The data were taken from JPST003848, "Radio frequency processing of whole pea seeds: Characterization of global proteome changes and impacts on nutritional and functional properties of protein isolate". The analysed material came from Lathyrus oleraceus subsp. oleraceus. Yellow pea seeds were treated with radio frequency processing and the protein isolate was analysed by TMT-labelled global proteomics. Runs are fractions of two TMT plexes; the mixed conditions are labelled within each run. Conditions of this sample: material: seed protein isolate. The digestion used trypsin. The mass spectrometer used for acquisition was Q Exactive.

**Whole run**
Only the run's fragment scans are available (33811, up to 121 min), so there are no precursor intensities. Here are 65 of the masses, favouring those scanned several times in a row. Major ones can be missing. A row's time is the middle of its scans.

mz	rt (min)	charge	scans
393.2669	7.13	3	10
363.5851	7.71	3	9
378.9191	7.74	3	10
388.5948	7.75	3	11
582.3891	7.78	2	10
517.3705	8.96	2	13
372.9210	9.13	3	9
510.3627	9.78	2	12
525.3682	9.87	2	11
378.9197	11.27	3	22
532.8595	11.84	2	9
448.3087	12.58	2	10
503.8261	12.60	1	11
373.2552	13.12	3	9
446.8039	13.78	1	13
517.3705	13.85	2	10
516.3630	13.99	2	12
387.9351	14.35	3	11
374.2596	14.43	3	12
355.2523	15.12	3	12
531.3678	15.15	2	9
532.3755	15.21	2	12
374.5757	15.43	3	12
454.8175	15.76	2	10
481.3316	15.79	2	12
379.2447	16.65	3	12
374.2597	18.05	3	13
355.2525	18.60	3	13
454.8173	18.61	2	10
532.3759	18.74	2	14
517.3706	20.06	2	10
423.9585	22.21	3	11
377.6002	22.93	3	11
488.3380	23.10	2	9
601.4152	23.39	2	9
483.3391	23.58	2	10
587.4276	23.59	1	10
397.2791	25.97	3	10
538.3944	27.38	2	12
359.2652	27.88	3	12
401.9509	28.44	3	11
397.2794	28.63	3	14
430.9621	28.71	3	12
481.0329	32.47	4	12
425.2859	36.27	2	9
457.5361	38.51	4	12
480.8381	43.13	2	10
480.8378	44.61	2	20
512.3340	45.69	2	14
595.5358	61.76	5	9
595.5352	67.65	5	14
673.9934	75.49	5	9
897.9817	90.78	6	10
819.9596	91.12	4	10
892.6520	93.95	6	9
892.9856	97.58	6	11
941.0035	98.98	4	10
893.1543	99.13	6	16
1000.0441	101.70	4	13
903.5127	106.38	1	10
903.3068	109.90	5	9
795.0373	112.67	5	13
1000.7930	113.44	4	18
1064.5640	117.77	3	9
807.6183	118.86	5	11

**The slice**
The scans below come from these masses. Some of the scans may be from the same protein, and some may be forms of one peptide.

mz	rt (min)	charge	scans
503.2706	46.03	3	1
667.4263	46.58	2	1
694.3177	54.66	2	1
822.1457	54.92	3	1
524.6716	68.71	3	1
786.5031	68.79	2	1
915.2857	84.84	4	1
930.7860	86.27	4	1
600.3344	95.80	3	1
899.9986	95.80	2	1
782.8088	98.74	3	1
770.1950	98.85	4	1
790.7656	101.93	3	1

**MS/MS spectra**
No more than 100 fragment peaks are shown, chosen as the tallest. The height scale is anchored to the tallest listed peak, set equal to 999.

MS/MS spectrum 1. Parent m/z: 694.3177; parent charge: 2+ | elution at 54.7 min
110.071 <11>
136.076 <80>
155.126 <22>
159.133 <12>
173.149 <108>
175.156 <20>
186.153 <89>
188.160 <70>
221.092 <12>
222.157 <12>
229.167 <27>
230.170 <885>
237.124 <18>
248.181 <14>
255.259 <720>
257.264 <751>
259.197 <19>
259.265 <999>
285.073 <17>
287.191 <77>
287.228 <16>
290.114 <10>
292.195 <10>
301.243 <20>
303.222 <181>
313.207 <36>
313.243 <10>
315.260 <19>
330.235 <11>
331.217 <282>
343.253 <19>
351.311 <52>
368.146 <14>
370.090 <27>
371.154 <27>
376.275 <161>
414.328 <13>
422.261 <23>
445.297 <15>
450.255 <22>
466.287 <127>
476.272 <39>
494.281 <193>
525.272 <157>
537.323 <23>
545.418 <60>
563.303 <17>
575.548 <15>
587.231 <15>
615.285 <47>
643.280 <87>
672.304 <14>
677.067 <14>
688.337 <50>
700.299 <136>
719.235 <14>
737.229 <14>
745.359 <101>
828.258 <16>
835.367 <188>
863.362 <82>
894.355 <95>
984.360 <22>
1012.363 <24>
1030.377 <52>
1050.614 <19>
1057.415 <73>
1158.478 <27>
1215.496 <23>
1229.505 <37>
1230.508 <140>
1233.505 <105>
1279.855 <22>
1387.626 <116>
Suggested sequence: [+229.1629]-TYC[+45.9877]GYC[+45.9877]K[+229.1629] (90%)
Source protein: Glutaredoxin (KIW84_053388, A0A9D5AG68)
Assigned peaks:
intact tag 230.170
b1 331.217
b2 494.281
a5 835.367
a1 303.222
y1 376.275
y2 525.272
b4 700.299
a2 466.287
precursor 1387.626
y4 745.359
y5 894.355
b3 643.280
b5 863.362
Imm-Y 136.076
y6 1057.415
y3 688.337
a3 615.285
b2-H2O 476.272
internal YC[+45.9877]G 370.090
b6 1012.363
a6 984.360
a4 672.304

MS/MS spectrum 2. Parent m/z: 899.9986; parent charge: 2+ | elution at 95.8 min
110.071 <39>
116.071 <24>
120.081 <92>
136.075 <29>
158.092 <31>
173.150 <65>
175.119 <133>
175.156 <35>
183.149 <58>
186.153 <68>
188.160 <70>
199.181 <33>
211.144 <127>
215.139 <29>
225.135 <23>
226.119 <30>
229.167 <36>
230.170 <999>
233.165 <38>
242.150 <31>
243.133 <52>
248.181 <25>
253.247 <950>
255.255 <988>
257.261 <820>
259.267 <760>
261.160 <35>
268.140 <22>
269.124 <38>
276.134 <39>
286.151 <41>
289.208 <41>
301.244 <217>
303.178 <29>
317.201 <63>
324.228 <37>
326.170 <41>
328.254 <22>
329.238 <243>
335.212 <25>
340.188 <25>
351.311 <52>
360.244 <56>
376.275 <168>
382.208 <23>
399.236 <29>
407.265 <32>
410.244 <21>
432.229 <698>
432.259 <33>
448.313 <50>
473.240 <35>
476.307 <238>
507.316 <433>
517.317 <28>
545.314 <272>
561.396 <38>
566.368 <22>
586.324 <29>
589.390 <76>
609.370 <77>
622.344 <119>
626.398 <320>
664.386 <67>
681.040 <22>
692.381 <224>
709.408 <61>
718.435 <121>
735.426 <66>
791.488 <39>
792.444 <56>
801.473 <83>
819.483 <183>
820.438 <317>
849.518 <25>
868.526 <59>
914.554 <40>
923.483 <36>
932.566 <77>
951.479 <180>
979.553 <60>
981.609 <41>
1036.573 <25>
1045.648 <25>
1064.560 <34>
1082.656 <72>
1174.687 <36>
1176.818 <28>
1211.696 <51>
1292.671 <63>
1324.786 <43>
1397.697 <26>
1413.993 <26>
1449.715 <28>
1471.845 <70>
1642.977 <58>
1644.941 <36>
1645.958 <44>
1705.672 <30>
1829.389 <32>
Suggested sequence: [TMT6plex]-SDLFQMLLDMK[TMT6plex] (99%)
Source protein: Aspartate-semialdehyde dehydrogenase-like protein (KIW84_032772, A0A9D4XWN3)
Assigned peaks:
intact tag 230.170
b2 432.229
y2 507.316
b5 820.438
b3 545.314
b4 692.381
b6 951.479
y1 376.275
y3 622.344
Imm-F 120.081
a4 664.386
y4 735.426
b9 1292.671
b1 317.201
y6 979.553
a5 792.444
a1 289.208
a6 923.483
internal MLLD 473.240
b7 1064.560
a3 517.317
a7 1036.573

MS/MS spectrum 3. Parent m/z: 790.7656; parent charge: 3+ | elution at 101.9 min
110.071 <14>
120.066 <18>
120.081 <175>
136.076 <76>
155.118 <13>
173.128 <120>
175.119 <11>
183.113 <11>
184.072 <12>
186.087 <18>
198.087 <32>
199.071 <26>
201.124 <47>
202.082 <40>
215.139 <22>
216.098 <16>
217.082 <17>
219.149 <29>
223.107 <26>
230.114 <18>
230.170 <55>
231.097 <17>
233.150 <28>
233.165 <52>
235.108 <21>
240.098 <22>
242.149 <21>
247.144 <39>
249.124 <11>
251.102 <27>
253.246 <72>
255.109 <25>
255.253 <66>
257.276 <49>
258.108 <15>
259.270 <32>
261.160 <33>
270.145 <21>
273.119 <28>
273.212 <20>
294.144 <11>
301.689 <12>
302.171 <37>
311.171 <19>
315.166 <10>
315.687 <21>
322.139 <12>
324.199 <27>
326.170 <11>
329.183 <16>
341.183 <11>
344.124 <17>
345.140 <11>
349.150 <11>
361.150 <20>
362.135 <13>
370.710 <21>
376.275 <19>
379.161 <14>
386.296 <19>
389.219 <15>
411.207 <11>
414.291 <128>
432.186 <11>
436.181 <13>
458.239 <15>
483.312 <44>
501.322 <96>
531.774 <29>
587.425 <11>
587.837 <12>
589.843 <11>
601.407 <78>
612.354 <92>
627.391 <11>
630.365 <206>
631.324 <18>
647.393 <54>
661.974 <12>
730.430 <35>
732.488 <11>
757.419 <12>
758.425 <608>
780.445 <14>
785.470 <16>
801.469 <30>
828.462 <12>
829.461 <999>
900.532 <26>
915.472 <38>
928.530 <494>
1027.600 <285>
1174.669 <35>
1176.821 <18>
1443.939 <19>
Suggested sequence: [TMT6plex]-AISEQAVVFLQSYANSISLT (99%)
Source protein: MICOS complex subunit MIC60 (KIW84_071414, A0A9D4VIQ2)
Assigned peaks:
b6 829.461
b5 758.425
b7 928.530
b8 1027.600
b4 630.365
Imm-F 120.081
b2 414.291
internal IS-CO 173.128
b3 501.322
b4-H2O 612.354
Imm-Y 136.076
intact tag 230.170
internal FL-CO 233.165
internal IS 201.124
b3-H2O 483.312
internal NS 202.082
internal VF 247.144
y3-H2O 302.171
b9 1174.669
a5 730.430
internal FL 261.160
internal QS-H2O 198.087
a6 801.469
internal VF-CO 219.149
y2 233.150
internal ANS 273.119
internal SY 251.102
internal SE-H2O 199.071
a7 900.532
internal SY-CO 223.107
internal ANS-H2O 255.109
internal EQ-H2O 240.098
y2-H2O 215.139
internal LQ 242.149
internal YA 235.108
a1 273.212
internal QSY-H2O 361.150
internal LQS-H2O 311.171
a2 386.296
internal EQ-CO 230.114
y1 120.066
internal AN 186.087
internal SE 217.082
internal QS 216.098
internal LQS 329.183
internal EQ 258.108
internal FLQ 389.219
internal QSY 379.161
internal SYAN 436.181
internal SYA 322.139
internal NS-H2O 184.072
internal IS-H2O 183.113
internal SEQ 345.140
internal YAN 349.150
internal NSI 315.166

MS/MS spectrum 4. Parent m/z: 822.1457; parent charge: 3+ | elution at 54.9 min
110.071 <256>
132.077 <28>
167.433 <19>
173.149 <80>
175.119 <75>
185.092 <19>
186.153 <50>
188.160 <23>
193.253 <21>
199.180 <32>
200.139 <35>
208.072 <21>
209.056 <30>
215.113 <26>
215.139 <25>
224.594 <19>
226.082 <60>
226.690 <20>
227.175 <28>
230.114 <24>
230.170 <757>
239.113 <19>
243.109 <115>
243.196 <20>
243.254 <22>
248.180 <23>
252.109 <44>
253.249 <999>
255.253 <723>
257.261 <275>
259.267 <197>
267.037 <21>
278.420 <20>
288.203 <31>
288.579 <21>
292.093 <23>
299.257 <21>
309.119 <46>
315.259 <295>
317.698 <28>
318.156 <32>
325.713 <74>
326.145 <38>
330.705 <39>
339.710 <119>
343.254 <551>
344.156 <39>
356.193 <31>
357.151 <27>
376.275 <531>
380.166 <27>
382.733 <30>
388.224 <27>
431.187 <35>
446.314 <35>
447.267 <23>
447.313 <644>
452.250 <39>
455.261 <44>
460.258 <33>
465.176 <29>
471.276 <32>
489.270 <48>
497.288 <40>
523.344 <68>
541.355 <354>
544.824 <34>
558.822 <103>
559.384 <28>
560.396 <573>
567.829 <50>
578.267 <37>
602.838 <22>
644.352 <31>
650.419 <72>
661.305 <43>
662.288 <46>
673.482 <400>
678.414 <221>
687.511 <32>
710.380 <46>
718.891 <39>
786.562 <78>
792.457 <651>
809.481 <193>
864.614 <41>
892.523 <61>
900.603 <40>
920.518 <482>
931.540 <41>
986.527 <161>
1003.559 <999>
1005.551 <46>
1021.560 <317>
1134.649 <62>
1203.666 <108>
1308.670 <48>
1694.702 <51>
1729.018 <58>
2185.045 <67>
Suggested sequence: [TMT6plex]-IPTHNQTLSTNQNLLLAK[TMT6plex] (99%)
Source protein: MPN domain-containing protein (KIW84_031081, A0A9D4XU24)
Assigned peaks:
b7-H2O 1003.559
intact tag 230.170
b5 792.457
y2 447.313
y3 560.396
b1 343.254
y1 376.275
b6 920.518
y4 673.482
b3 541.355
b7 1021.560
a1 315.259
Imm-H 110.071
b4 678.414
b4++ 339.710
internal NQ 243.109
b9-H2O 1203.666
b8-H2O++ 558.822
y5 786.562
a4 650.419
b3-H2O 523.344
b8 1134.649
a6 892.523
b8++ 567.829
b11-NH3++ 710.380
internal HN 252.109
y6 900.603
b11++ 718.891
b4-H2O++ 330.705
internal NQT 344.156
b6-NH3++ 452.250
internal NQT-H2O 326.145
internal PTHNQ 578.267
internal STNQ 431.187
internal LL-CO 199.180
internal QNL 356.193
internal LL 227.175
internal NQN 357.151
internal HNQ 380.166
internal NQ-CO 215.113
internal TL 215.139
internal QT 230.114
internal TH 239.113

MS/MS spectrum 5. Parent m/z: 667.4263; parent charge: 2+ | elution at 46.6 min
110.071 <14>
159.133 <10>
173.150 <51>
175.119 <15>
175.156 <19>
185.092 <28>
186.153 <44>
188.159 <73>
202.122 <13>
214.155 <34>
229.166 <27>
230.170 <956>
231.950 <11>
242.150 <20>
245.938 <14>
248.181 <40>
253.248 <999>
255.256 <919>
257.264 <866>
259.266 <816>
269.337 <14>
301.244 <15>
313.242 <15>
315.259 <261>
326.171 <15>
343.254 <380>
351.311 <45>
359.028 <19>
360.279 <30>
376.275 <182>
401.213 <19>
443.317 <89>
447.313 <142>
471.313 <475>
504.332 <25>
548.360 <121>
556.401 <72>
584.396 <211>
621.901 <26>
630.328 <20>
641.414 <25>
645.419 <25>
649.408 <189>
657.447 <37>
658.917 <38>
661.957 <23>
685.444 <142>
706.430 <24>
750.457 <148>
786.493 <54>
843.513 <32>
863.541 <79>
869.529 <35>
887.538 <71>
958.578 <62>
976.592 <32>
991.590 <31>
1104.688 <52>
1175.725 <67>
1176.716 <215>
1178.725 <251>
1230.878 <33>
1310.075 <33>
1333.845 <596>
Suggested sequence: [TMT6plex]-LQLTTTAK[TMT6plex] (99%)
Source protein: Aspartate-semialdehyde dehydrogenase-like protein (KIW84_032772, A0A9D4XWN3)
Assigned peaks:
intact tag 230.170
precursor 1333.845
b2 471.313
b1 343.254
a1 315.259
b3 584.396
y4 649.408
y1 376.275
y5 750.457
y2 447.313
b4 685.444
y3 548.360
a2 443.317
y6 863.541
a3 556.401
b6 887.538
b7 958.578
b5 786.493
precursor-NH3++ 658.917
a4 657.447
b6-H2O 869.529
y7 991.590

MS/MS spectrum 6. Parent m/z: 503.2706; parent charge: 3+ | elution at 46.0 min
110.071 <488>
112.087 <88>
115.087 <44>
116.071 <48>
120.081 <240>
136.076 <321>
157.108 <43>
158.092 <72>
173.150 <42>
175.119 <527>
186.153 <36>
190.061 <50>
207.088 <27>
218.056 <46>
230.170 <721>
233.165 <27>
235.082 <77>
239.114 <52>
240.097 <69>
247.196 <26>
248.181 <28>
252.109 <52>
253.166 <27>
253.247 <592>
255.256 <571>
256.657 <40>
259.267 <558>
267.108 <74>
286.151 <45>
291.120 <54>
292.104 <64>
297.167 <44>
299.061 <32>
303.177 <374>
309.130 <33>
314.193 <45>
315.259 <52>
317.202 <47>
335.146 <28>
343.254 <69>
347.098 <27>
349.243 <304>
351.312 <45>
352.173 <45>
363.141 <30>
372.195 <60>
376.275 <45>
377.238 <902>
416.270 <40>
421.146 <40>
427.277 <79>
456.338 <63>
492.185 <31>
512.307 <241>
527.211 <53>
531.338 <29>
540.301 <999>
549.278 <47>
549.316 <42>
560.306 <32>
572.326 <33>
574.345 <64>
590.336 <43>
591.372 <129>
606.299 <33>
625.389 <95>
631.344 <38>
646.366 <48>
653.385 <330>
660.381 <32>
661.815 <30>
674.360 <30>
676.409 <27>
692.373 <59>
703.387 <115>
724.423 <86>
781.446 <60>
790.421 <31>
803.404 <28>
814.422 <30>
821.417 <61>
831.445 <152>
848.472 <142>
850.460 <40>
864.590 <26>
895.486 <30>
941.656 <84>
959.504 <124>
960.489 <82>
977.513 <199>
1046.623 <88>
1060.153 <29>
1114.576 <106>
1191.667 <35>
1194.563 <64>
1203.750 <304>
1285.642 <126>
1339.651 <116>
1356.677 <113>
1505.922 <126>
Suggested sequence: [TMT6plex]-SVSSQSGPFNLR (40%); else other (60%)
Assigned peaks:
intact tag 230.170
y1 175.119
Imm-F 120.081
b8 959.504
y6 703.387
Imm-R-NH3 112.087
y1-NH3 158.092
y5 646.366
b1 317.202
y1-H2O 157.108
b4 590.336
y4 549.316
b2 416.270
b4-H2O 572.326
y7 790.421

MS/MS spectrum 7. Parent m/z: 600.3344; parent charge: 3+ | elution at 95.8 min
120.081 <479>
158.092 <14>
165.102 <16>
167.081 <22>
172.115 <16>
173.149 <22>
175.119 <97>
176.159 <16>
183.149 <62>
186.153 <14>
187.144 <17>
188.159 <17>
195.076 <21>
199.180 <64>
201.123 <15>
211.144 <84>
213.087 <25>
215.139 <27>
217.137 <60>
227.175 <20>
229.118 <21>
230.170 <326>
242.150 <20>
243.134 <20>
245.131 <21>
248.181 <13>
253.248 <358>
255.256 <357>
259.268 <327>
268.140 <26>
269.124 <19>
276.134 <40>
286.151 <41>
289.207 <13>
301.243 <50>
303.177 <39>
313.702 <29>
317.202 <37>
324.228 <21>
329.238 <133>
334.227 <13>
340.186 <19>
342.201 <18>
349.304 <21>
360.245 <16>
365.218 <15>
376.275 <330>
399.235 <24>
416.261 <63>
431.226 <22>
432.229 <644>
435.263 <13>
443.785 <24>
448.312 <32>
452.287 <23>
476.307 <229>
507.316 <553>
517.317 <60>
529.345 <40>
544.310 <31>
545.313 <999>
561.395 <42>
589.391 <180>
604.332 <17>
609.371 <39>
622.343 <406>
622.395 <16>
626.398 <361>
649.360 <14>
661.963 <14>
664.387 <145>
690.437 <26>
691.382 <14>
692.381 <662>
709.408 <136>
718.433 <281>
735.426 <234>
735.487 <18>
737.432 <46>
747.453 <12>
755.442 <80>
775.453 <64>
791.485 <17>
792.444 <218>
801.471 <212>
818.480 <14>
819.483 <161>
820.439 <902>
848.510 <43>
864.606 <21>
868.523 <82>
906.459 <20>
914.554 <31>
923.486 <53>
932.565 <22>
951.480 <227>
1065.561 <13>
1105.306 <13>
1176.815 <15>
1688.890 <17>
The same neutral mass as scan 2, at another charge and at about the same time. Shared peaks include that scan's b3, b4, b5, b6, y1, y2, y3 and y4.
Suggested sequence: [TMT6plex]-SDLFQMLLDMK[TMT6plex] (99%)
Source protein: Aspartate-semialdehyde dehydrogenase-like protein (KIW84_032772, A0A9D4XWN3)
Assigned peaks:
b3 545.313
b5 820.439
b4 692.381
b2 432.229
y2 507.316
Imm-F 120.081
y3 622.343
y1 376.275
intact tag 230.170
y4 735.426
b6 951.480
a5 792.444
a4 664.387
internal LL-CO 199.180
a3 517.317
internal ML-CO 217.137
a6 923.486
y5 848.510
internal FQ 276.134
b1 317.202
internal ML 245.131
internal DL 229.118
internal LL 227.175
internal LLD 342.201
y3-H2O 604.332
internal DL-CO 201.123
a1 289.207

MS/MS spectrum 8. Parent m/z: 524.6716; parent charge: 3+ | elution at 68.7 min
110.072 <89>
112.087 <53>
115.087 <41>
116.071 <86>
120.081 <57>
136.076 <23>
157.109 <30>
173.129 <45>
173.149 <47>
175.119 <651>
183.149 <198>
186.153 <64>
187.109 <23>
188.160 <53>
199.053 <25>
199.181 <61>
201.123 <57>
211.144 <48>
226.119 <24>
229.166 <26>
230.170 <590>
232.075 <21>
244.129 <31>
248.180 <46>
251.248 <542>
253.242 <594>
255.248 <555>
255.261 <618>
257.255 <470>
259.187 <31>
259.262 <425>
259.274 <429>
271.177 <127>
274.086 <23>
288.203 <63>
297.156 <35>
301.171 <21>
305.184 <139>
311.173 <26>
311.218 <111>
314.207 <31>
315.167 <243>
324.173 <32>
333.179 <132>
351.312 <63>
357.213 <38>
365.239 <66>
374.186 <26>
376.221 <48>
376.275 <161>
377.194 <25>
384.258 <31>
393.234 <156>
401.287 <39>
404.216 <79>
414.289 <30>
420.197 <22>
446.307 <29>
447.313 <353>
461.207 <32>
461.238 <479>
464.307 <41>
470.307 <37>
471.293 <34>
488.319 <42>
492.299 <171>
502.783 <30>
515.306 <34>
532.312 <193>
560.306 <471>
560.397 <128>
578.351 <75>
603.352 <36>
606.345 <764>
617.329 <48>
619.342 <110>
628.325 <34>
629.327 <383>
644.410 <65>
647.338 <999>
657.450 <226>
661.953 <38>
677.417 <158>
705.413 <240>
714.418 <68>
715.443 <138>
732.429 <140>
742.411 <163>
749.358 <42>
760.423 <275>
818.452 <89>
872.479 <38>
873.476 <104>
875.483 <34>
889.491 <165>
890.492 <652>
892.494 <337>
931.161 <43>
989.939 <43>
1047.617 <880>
Suggested sequence: [TMT6plex]-YVNVPLPIAK[TMT6plex] (90%)
Source protein: NAD-dependent epimerase/dehydratase domain-containing protein (KIW84_061756, A0A9D4W523)
Assigned peaks:
b3 606.345
intact tag 230.170
y2 447.313
b4 705.413
y4 657.450
b2 492.299
y1 376.275
a4 677.417
b1 393.234
y3 560.397
a3 578.351
a1 365.239
a2 464.307
Imm-Y 136.076

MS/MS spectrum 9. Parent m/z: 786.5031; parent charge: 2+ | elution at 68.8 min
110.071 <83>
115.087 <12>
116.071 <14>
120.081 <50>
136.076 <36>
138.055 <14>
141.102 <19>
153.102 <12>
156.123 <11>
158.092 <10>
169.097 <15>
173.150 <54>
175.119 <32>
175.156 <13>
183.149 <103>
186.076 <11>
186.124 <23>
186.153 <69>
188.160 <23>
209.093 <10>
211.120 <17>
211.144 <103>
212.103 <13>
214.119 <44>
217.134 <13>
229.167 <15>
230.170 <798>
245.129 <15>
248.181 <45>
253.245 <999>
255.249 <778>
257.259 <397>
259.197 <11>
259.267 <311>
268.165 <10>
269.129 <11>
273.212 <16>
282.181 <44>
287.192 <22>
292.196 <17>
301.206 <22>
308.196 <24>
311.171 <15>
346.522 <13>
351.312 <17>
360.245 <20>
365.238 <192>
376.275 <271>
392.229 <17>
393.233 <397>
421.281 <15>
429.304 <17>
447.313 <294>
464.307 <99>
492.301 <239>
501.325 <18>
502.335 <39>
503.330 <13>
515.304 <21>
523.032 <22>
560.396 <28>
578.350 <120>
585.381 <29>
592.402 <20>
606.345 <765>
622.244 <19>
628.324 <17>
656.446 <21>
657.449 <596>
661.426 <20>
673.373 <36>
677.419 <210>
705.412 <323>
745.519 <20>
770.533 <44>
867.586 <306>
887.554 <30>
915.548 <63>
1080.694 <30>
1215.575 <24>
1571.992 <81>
Same neutral mass as scan 8, at another charge and at about the same time. Shared peaks include scan 8's b1, b2, b3, b4, y1, y2, y3 and y4.
Suggested sequence: [TMT6plex]-YVNVPLPIAK[TMT6plex] (99%)
Source protein: NAD-dependent epimerase/dehydratase domain-containing protein (KIW84_061756, A0A9D4W523)
Assigned peaks:
intact tag 230.170
b3 606.345
y4 657.449
b1 393.233
b4 705.412
y6 867.586
y2 447.313
y1 376.275
b2 492.301
a4 677.419
a1 365.238
a3 578.350
internal PL-CO 183.149
internal PL 211.144
a2 464.307
precursor 1571.992
b6 915.548
internal VN 214.119
y5 770.533
internal PIA 282.181
Imm-Y 136.076
y8 1080.694
a6 887.554
y3 560.396
internal PLP 308.196
internal VN-CO 186.124
y2-H2O 429.304
internal PLPI 421.281
internal NVP 311.171

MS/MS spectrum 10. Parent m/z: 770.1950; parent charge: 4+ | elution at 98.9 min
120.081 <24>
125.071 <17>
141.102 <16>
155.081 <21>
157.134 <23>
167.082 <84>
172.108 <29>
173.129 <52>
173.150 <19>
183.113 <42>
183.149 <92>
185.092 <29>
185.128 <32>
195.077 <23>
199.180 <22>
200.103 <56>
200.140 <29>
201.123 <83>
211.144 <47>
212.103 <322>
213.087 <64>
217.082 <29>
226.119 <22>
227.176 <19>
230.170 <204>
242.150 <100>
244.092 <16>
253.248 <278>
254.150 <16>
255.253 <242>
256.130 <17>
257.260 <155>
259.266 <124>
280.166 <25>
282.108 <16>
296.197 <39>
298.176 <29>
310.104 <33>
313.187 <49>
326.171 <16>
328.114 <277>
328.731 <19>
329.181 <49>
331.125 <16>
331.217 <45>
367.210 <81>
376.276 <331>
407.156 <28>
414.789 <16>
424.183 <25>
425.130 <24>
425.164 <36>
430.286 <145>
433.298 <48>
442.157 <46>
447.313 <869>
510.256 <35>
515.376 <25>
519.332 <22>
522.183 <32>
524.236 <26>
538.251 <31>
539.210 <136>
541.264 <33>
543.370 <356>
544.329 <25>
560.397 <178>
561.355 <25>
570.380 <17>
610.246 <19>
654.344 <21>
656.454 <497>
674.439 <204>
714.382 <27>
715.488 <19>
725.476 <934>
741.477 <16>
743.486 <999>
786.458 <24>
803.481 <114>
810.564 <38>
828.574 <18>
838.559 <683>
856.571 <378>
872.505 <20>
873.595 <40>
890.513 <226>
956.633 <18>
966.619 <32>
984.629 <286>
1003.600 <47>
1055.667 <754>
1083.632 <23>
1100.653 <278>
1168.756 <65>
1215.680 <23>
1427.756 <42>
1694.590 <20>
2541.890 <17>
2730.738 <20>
Suggested sequence: [TMT6plex]-TVLLSIQALLSAPNPDDPLSENIAK[TMT6plex] (99%)
Source protein: E2 ubiquitin-conjugating enzyme (KIW84_056699, A0A9D4X176)
Assigned peaks:
b5 743.486
b5-H2O 725.476
y2 447.313
b8 1055.667
b6-H2O 838.559
b4 656.454
b6 856.571
b3 543.370
y1 376.276
internal PN 212.103
b7 984.629
y8 1100.653
internal PDD 328.114
y6 890.513
intact tag 230.170
y4 674.439
y3 560.397
b2 430.286
internal PNPDD 539.210
y5 803.481
internal IQ 242.150
internal PL-CO 183.149
internal LS 201.123
b9 1168.756
internal PD 213.087
internal QA 200.103
internal LS-CO 173.129
internal SIQ 329.181
internal IQA 313.187
internal PL 211.144
y7 1003.600
internal NPDD 442.157
b1 331.217
internal LS-H2O 183.113
y11 1427.756
internal PDDP 425.164
internal PLSEN 541.264
internal AL 185.128
b7-H2O 966.619
internal PDDPL 538.251
internal PLS 298.176
internal SE 217.082
internal QA-CO 172.108
internal PD-CO 185.092
y11++ 714.382
internal PNPD 424.183
a3 515.376
internal PLS-H2O 280.166
y5-NH3 786.458
y9 1215.680
y8-NH3 1083.632
internal AL-CO 157.134
internal LL-CO 199.180
internal PLSENI 654.344
y6-H2O 872.505
a5 715.488
internal LL 227.176
a6 828.574
a7 956.633
internal SAP 256.130
internal SEN 331.125
internal EN 244.092
internal DPL 326.171

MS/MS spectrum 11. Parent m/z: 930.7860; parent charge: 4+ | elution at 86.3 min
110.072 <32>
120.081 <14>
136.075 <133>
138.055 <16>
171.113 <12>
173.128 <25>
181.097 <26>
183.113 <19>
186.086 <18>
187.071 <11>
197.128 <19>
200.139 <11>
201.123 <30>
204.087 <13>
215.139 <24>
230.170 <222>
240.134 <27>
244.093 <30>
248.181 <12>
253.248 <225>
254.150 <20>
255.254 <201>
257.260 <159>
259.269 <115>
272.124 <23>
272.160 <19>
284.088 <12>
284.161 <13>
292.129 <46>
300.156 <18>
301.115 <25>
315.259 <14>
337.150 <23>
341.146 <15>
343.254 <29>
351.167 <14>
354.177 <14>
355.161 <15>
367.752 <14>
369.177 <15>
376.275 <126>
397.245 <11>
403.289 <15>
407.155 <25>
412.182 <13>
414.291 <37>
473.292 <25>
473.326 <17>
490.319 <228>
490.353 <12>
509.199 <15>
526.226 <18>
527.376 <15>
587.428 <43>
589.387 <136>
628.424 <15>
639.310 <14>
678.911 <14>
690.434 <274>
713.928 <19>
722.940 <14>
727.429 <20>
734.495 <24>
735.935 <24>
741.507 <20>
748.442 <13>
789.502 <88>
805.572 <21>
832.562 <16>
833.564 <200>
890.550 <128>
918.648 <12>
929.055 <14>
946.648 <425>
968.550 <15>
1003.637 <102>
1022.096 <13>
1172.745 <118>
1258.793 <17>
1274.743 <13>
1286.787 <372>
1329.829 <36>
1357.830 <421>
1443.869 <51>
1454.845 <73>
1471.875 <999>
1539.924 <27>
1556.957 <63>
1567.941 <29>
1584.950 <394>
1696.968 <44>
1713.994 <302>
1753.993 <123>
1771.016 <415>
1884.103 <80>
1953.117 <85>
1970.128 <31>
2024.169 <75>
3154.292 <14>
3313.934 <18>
Suggested sequence: [TMT6plex]-K[TMT6plex]FVLPENANIEGISAIYQDGVLTVTVNK[TMT6plex] (99%)
Source protein: SHSP domain-containing protein (KIW84_051231, A0A9D4WJP8)
Assigned peaks:
b9 1471.875
b4 946.648
b8 1357.830
b12 1771.016
b10 1584.950
b7 1286.787
b11 1713.994
y4 690.434
y2 490.319
intact tag 230.170
b3 833.564
y3 589.387
Imm-Y 136.075
y6 890.550
y1 376.275
b12-NH3 1753.993
b6 1172.745
y7 1003.637
y5 789.502
b14-H2O 1953.117
b13 1884.103
b15-H2O 2024.169
b9-NH3 1454.845
a10 1556.957
a9 1443.869
internal YQ 292.129
b11-NH3 1696.968
b1 587.428
a8 1329.829
internal EN 244.093
internal IS 201.123
internal QDG 301.115
internal YQD 407.155
y2-NH3 473.292
internal IS-CO 173.128
b2 734.495
internal LT 215.139
internal DGV 272.124
a3 805.572
internal ISA-H2O 254.150
b9-H2O++ 727.429
internal LT-H2O 197.128
internal IS-H2O 183.113
internal ISA 272.160
internal NA 186.086
internal IEG 300.156
internal PENAN 526.226
a7 1258.793
internal PEN 341.146
internal PENANI 639.310
Imm-F 120.081
b2++ 367.752
internal PENA 412.182
y10 1274.743
a4 918.648
internal GI 171.113
internal EG 187.071

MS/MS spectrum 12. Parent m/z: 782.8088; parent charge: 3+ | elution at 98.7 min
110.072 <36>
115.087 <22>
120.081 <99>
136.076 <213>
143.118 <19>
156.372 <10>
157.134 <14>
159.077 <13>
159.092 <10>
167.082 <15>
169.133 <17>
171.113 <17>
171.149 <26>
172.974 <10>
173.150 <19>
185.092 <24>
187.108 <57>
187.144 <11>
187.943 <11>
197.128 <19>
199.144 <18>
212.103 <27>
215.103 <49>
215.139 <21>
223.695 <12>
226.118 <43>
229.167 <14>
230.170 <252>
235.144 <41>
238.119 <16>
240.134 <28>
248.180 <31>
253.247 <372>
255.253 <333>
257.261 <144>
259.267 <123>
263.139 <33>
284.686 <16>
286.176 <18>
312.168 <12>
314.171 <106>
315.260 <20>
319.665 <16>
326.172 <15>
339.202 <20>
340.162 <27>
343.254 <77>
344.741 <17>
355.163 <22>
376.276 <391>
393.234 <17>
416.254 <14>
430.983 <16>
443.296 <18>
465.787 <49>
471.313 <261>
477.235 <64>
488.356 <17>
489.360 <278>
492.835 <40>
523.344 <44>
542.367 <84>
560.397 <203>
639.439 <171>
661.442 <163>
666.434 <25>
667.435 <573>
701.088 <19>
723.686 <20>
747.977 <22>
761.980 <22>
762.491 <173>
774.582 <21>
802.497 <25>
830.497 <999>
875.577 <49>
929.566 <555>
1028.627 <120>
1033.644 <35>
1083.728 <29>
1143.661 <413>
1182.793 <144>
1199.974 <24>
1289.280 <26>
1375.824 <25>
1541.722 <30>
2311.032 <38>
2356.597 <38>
Suggested sequence: [TMT6plex]-IQPVYVVDVASALTTALK[TMT6plex] (99%)
Source protein: NAD-dependent epimerase/dehydratase domain-containing protein (KIW84_061756, A0A9D4W523)
Assigned peaks:
b5 830.497
b4 667.435
b6 929.566
b8 1143.661
y1 376.276
y2 489.360
b2 471.313
intact tag 230.170
Imm-Y 136.076
y3 560.397
y5 762.491
a4 639.439
y4 661.442
b7 1028.627
internal VVD 314.171
b1 343.254
internal YVVD 477.235
internal VD-CO 187.108
internal VD 215.103
y6 875.577
internal QP 226.118
internal VY-CO 235.144
y8 1033.644
internal VY 263.139
internal VV-CO 171.149
internal LT 215.139
a1 315.260
internal VA-CO 143.118
internal PV 197.128
internal ALT 286.176
internal VV 199.144
internal VA 171.113
internal PV-CO 169.133
internal AS 159.077
internal LT-CO 187.144

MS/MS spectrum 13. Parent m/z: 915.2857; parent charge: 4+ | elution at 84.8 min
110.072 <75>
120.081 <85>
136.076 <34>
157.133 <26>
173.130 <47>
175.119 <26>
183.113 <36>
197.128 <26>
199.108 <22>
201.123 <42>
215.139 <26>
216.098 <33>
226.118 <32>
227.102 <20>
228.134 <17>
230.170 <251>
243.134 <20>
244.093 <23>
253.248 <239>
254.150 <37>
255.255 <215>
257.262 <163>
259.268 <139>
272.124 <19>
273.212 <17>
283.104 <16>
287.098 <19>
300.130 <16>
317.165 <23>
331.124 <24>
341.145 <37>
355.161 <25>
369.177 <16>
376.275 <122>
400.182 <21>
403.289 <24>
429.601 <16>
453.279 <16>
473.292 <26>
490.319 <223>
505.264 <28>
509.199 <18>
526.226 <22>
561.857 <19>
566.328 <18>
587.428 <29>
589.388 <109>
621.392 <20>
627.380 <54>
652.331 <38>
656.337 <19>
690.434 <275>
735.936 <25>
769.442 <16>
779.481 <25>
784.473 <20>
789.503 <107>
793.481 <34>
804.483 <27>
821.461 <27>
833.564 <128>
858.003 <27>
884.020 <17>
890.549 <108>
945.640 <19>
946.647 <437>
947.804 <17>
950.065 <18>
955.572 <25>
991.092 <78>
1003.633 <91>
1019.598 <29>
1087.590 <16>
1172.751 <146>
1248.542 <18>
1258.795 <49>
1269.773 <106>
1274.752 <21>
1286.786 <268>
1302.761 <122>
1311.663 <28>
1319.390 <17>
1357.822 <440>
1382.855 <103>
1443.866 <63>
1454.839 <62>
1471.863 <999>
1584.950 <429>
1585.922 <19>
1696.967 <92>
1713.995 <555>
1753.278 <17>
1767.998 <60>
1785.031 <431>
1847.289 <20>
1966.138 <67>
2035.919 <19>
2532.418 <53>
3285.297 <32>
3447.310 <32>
Suggested sequence: [TMT6plex]-K[TMT6plex]FVLPENANIEAISAISQDGVLTVTVNK[TMT6plex] (99%)
Source protein: a variant or close relative of SHSP domain-containing protein (KIW84_051231, A0A9D4WJP8)
Assigned peaks:
b9 1471.863
b11 1713.995
b8 1357.822
b4 946.647
b12 1785.031
b10 1584.950
y4 690.434
b7 1286.786
intact tag 230.170
y2 490.319
b6 1172.751
b3 833.564
y1 376.275
y3 589.388
y6 890.549
y5 789.503
b11-NH3 1696.967
y7 1003.633
Imm-F 120.081
a9 1443.866
b9-NH3 1454.839
b12-NH3 1767.998
a7 1258.795
internal IS-CO 173.130
internal IS 201.123
internal PEN 341.145
internal IS-H2O 183.113
internal SQ 216.098
b1 587.428
b15-H2O++ 1019.598
y2-NH3 473.292
internal LT-H2O 197.128
internal LT 215.139
internal SQD 331.124
internal EN 244.093
internal PE-CO 199.108
internal PENAN 526.226
internal QDGV 400.182
y10 1274.752
internal PE 227.102
b10-NH3++ 784.473
internal IE 243.134
internal DGV 272.124
internal NI 228.134
b12-H2O++ 884.020
internal NAN 300.130

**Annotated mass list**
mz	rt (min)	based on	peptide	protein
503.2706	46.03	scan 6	[TMT6plex]-SVSSQSGPFNLR (only a guess)	-
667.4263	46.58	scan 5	[TMT6plex]-LQLTTTAK[TMT6plex]	Aspartate-semialdehyde dehydrogenase-like protein (A0A9D4XWN3)
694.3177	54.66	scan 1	[+229.1629]-TYC[+45.9877]GYC[+45.9877]K[+229.1629]	Glutaredoxin (A0A9D5AG68)
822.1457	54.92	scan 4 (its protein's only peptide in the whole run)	[TMT6plex]-IPTHNQTLSTNQNLLLAK[TMT6plex]	MPN domain-containing protein (A0A9D4XU24) (rests on one peptide)
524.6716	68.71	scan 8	[TMT6plex]-YVNVPLPIAK[TMT6plex]	NAD-dependent epimerase/dehydratase domain-containing protein (A0A9D4W523)
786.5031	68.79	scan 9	[TMT6plex]-YVNVPLPIAK[TMT6plex]	NAD-dependent epimerase/dehydratase domain-containing protein (A0A9D4W523)
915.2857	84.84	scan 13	[TMT6plex]-K[TMT6plex]FVLPENANIEAISAISQDGVLTVTVNK[TMT6plex]	a variant or close relative of SHSP domain-containing protein (A0A9D4WJP8)
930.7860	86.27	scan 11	[TMT6plex]-K[TMT6plex]FVLPENANIEGISAIYQDGVLTVTVNK[TMT6plex]	SHSP domain-containing protein (A0A9D4WJP8)
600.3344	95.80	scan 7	[TMT6plex]-SDLFQMLLDMK[TMT6plex]	Aspartate-semialdehyde dehydrogenase-like protein (A0A9D4XWN3)
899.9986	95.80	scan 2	[TMT6plex]-SDLFQMLLDMK[TMT6plex]	Aspartate-semialdehyde dehydrogenase-like protein (A0A9D4XWN3)
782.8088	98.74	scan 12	[TMT6plex]-IQPVYVVDVASALTTALK[TMT6plex]	NAD-dependent epimerase/dehydratase domain-containing protein (A0A9D4W523)
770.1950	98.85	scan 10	[TMT6plex]-TVLLSIQALLSAPNPDDPLSENIAK[TMT6plex]	E2 ubiquitin-conjugating enzyme (A0A9D4X176)
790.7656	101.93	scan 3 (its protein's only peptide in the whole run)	[TMT6plex]-AISEQAVVFLQSYANSISLT	MICOS complex subunit MIC60 (A0A9D4VIQ2) (rests on one peptide)

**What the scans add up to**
- Scans 2, 5 and 7: 2 peptides of Aspartate-semialdehyde dehydrogenase-like protein (KIW84_032772, A0A9D4XWN3). These scans cover residues 210-217 and 240-250 of its 531 residues.
- Scans 8, 9 and 12: 2 peptides of NAD-dependent epimerase/dehydratase domain-containing protein (KIW84_061756, A0A9D4W523). These scans cover residues 266-283 and 320-329 of its 415 residues.
- Scans 11 and 13: 2 peptides of SHSP domain-containing protein (KIW84_051231, A0A9D4WJP8) or of its close relatives.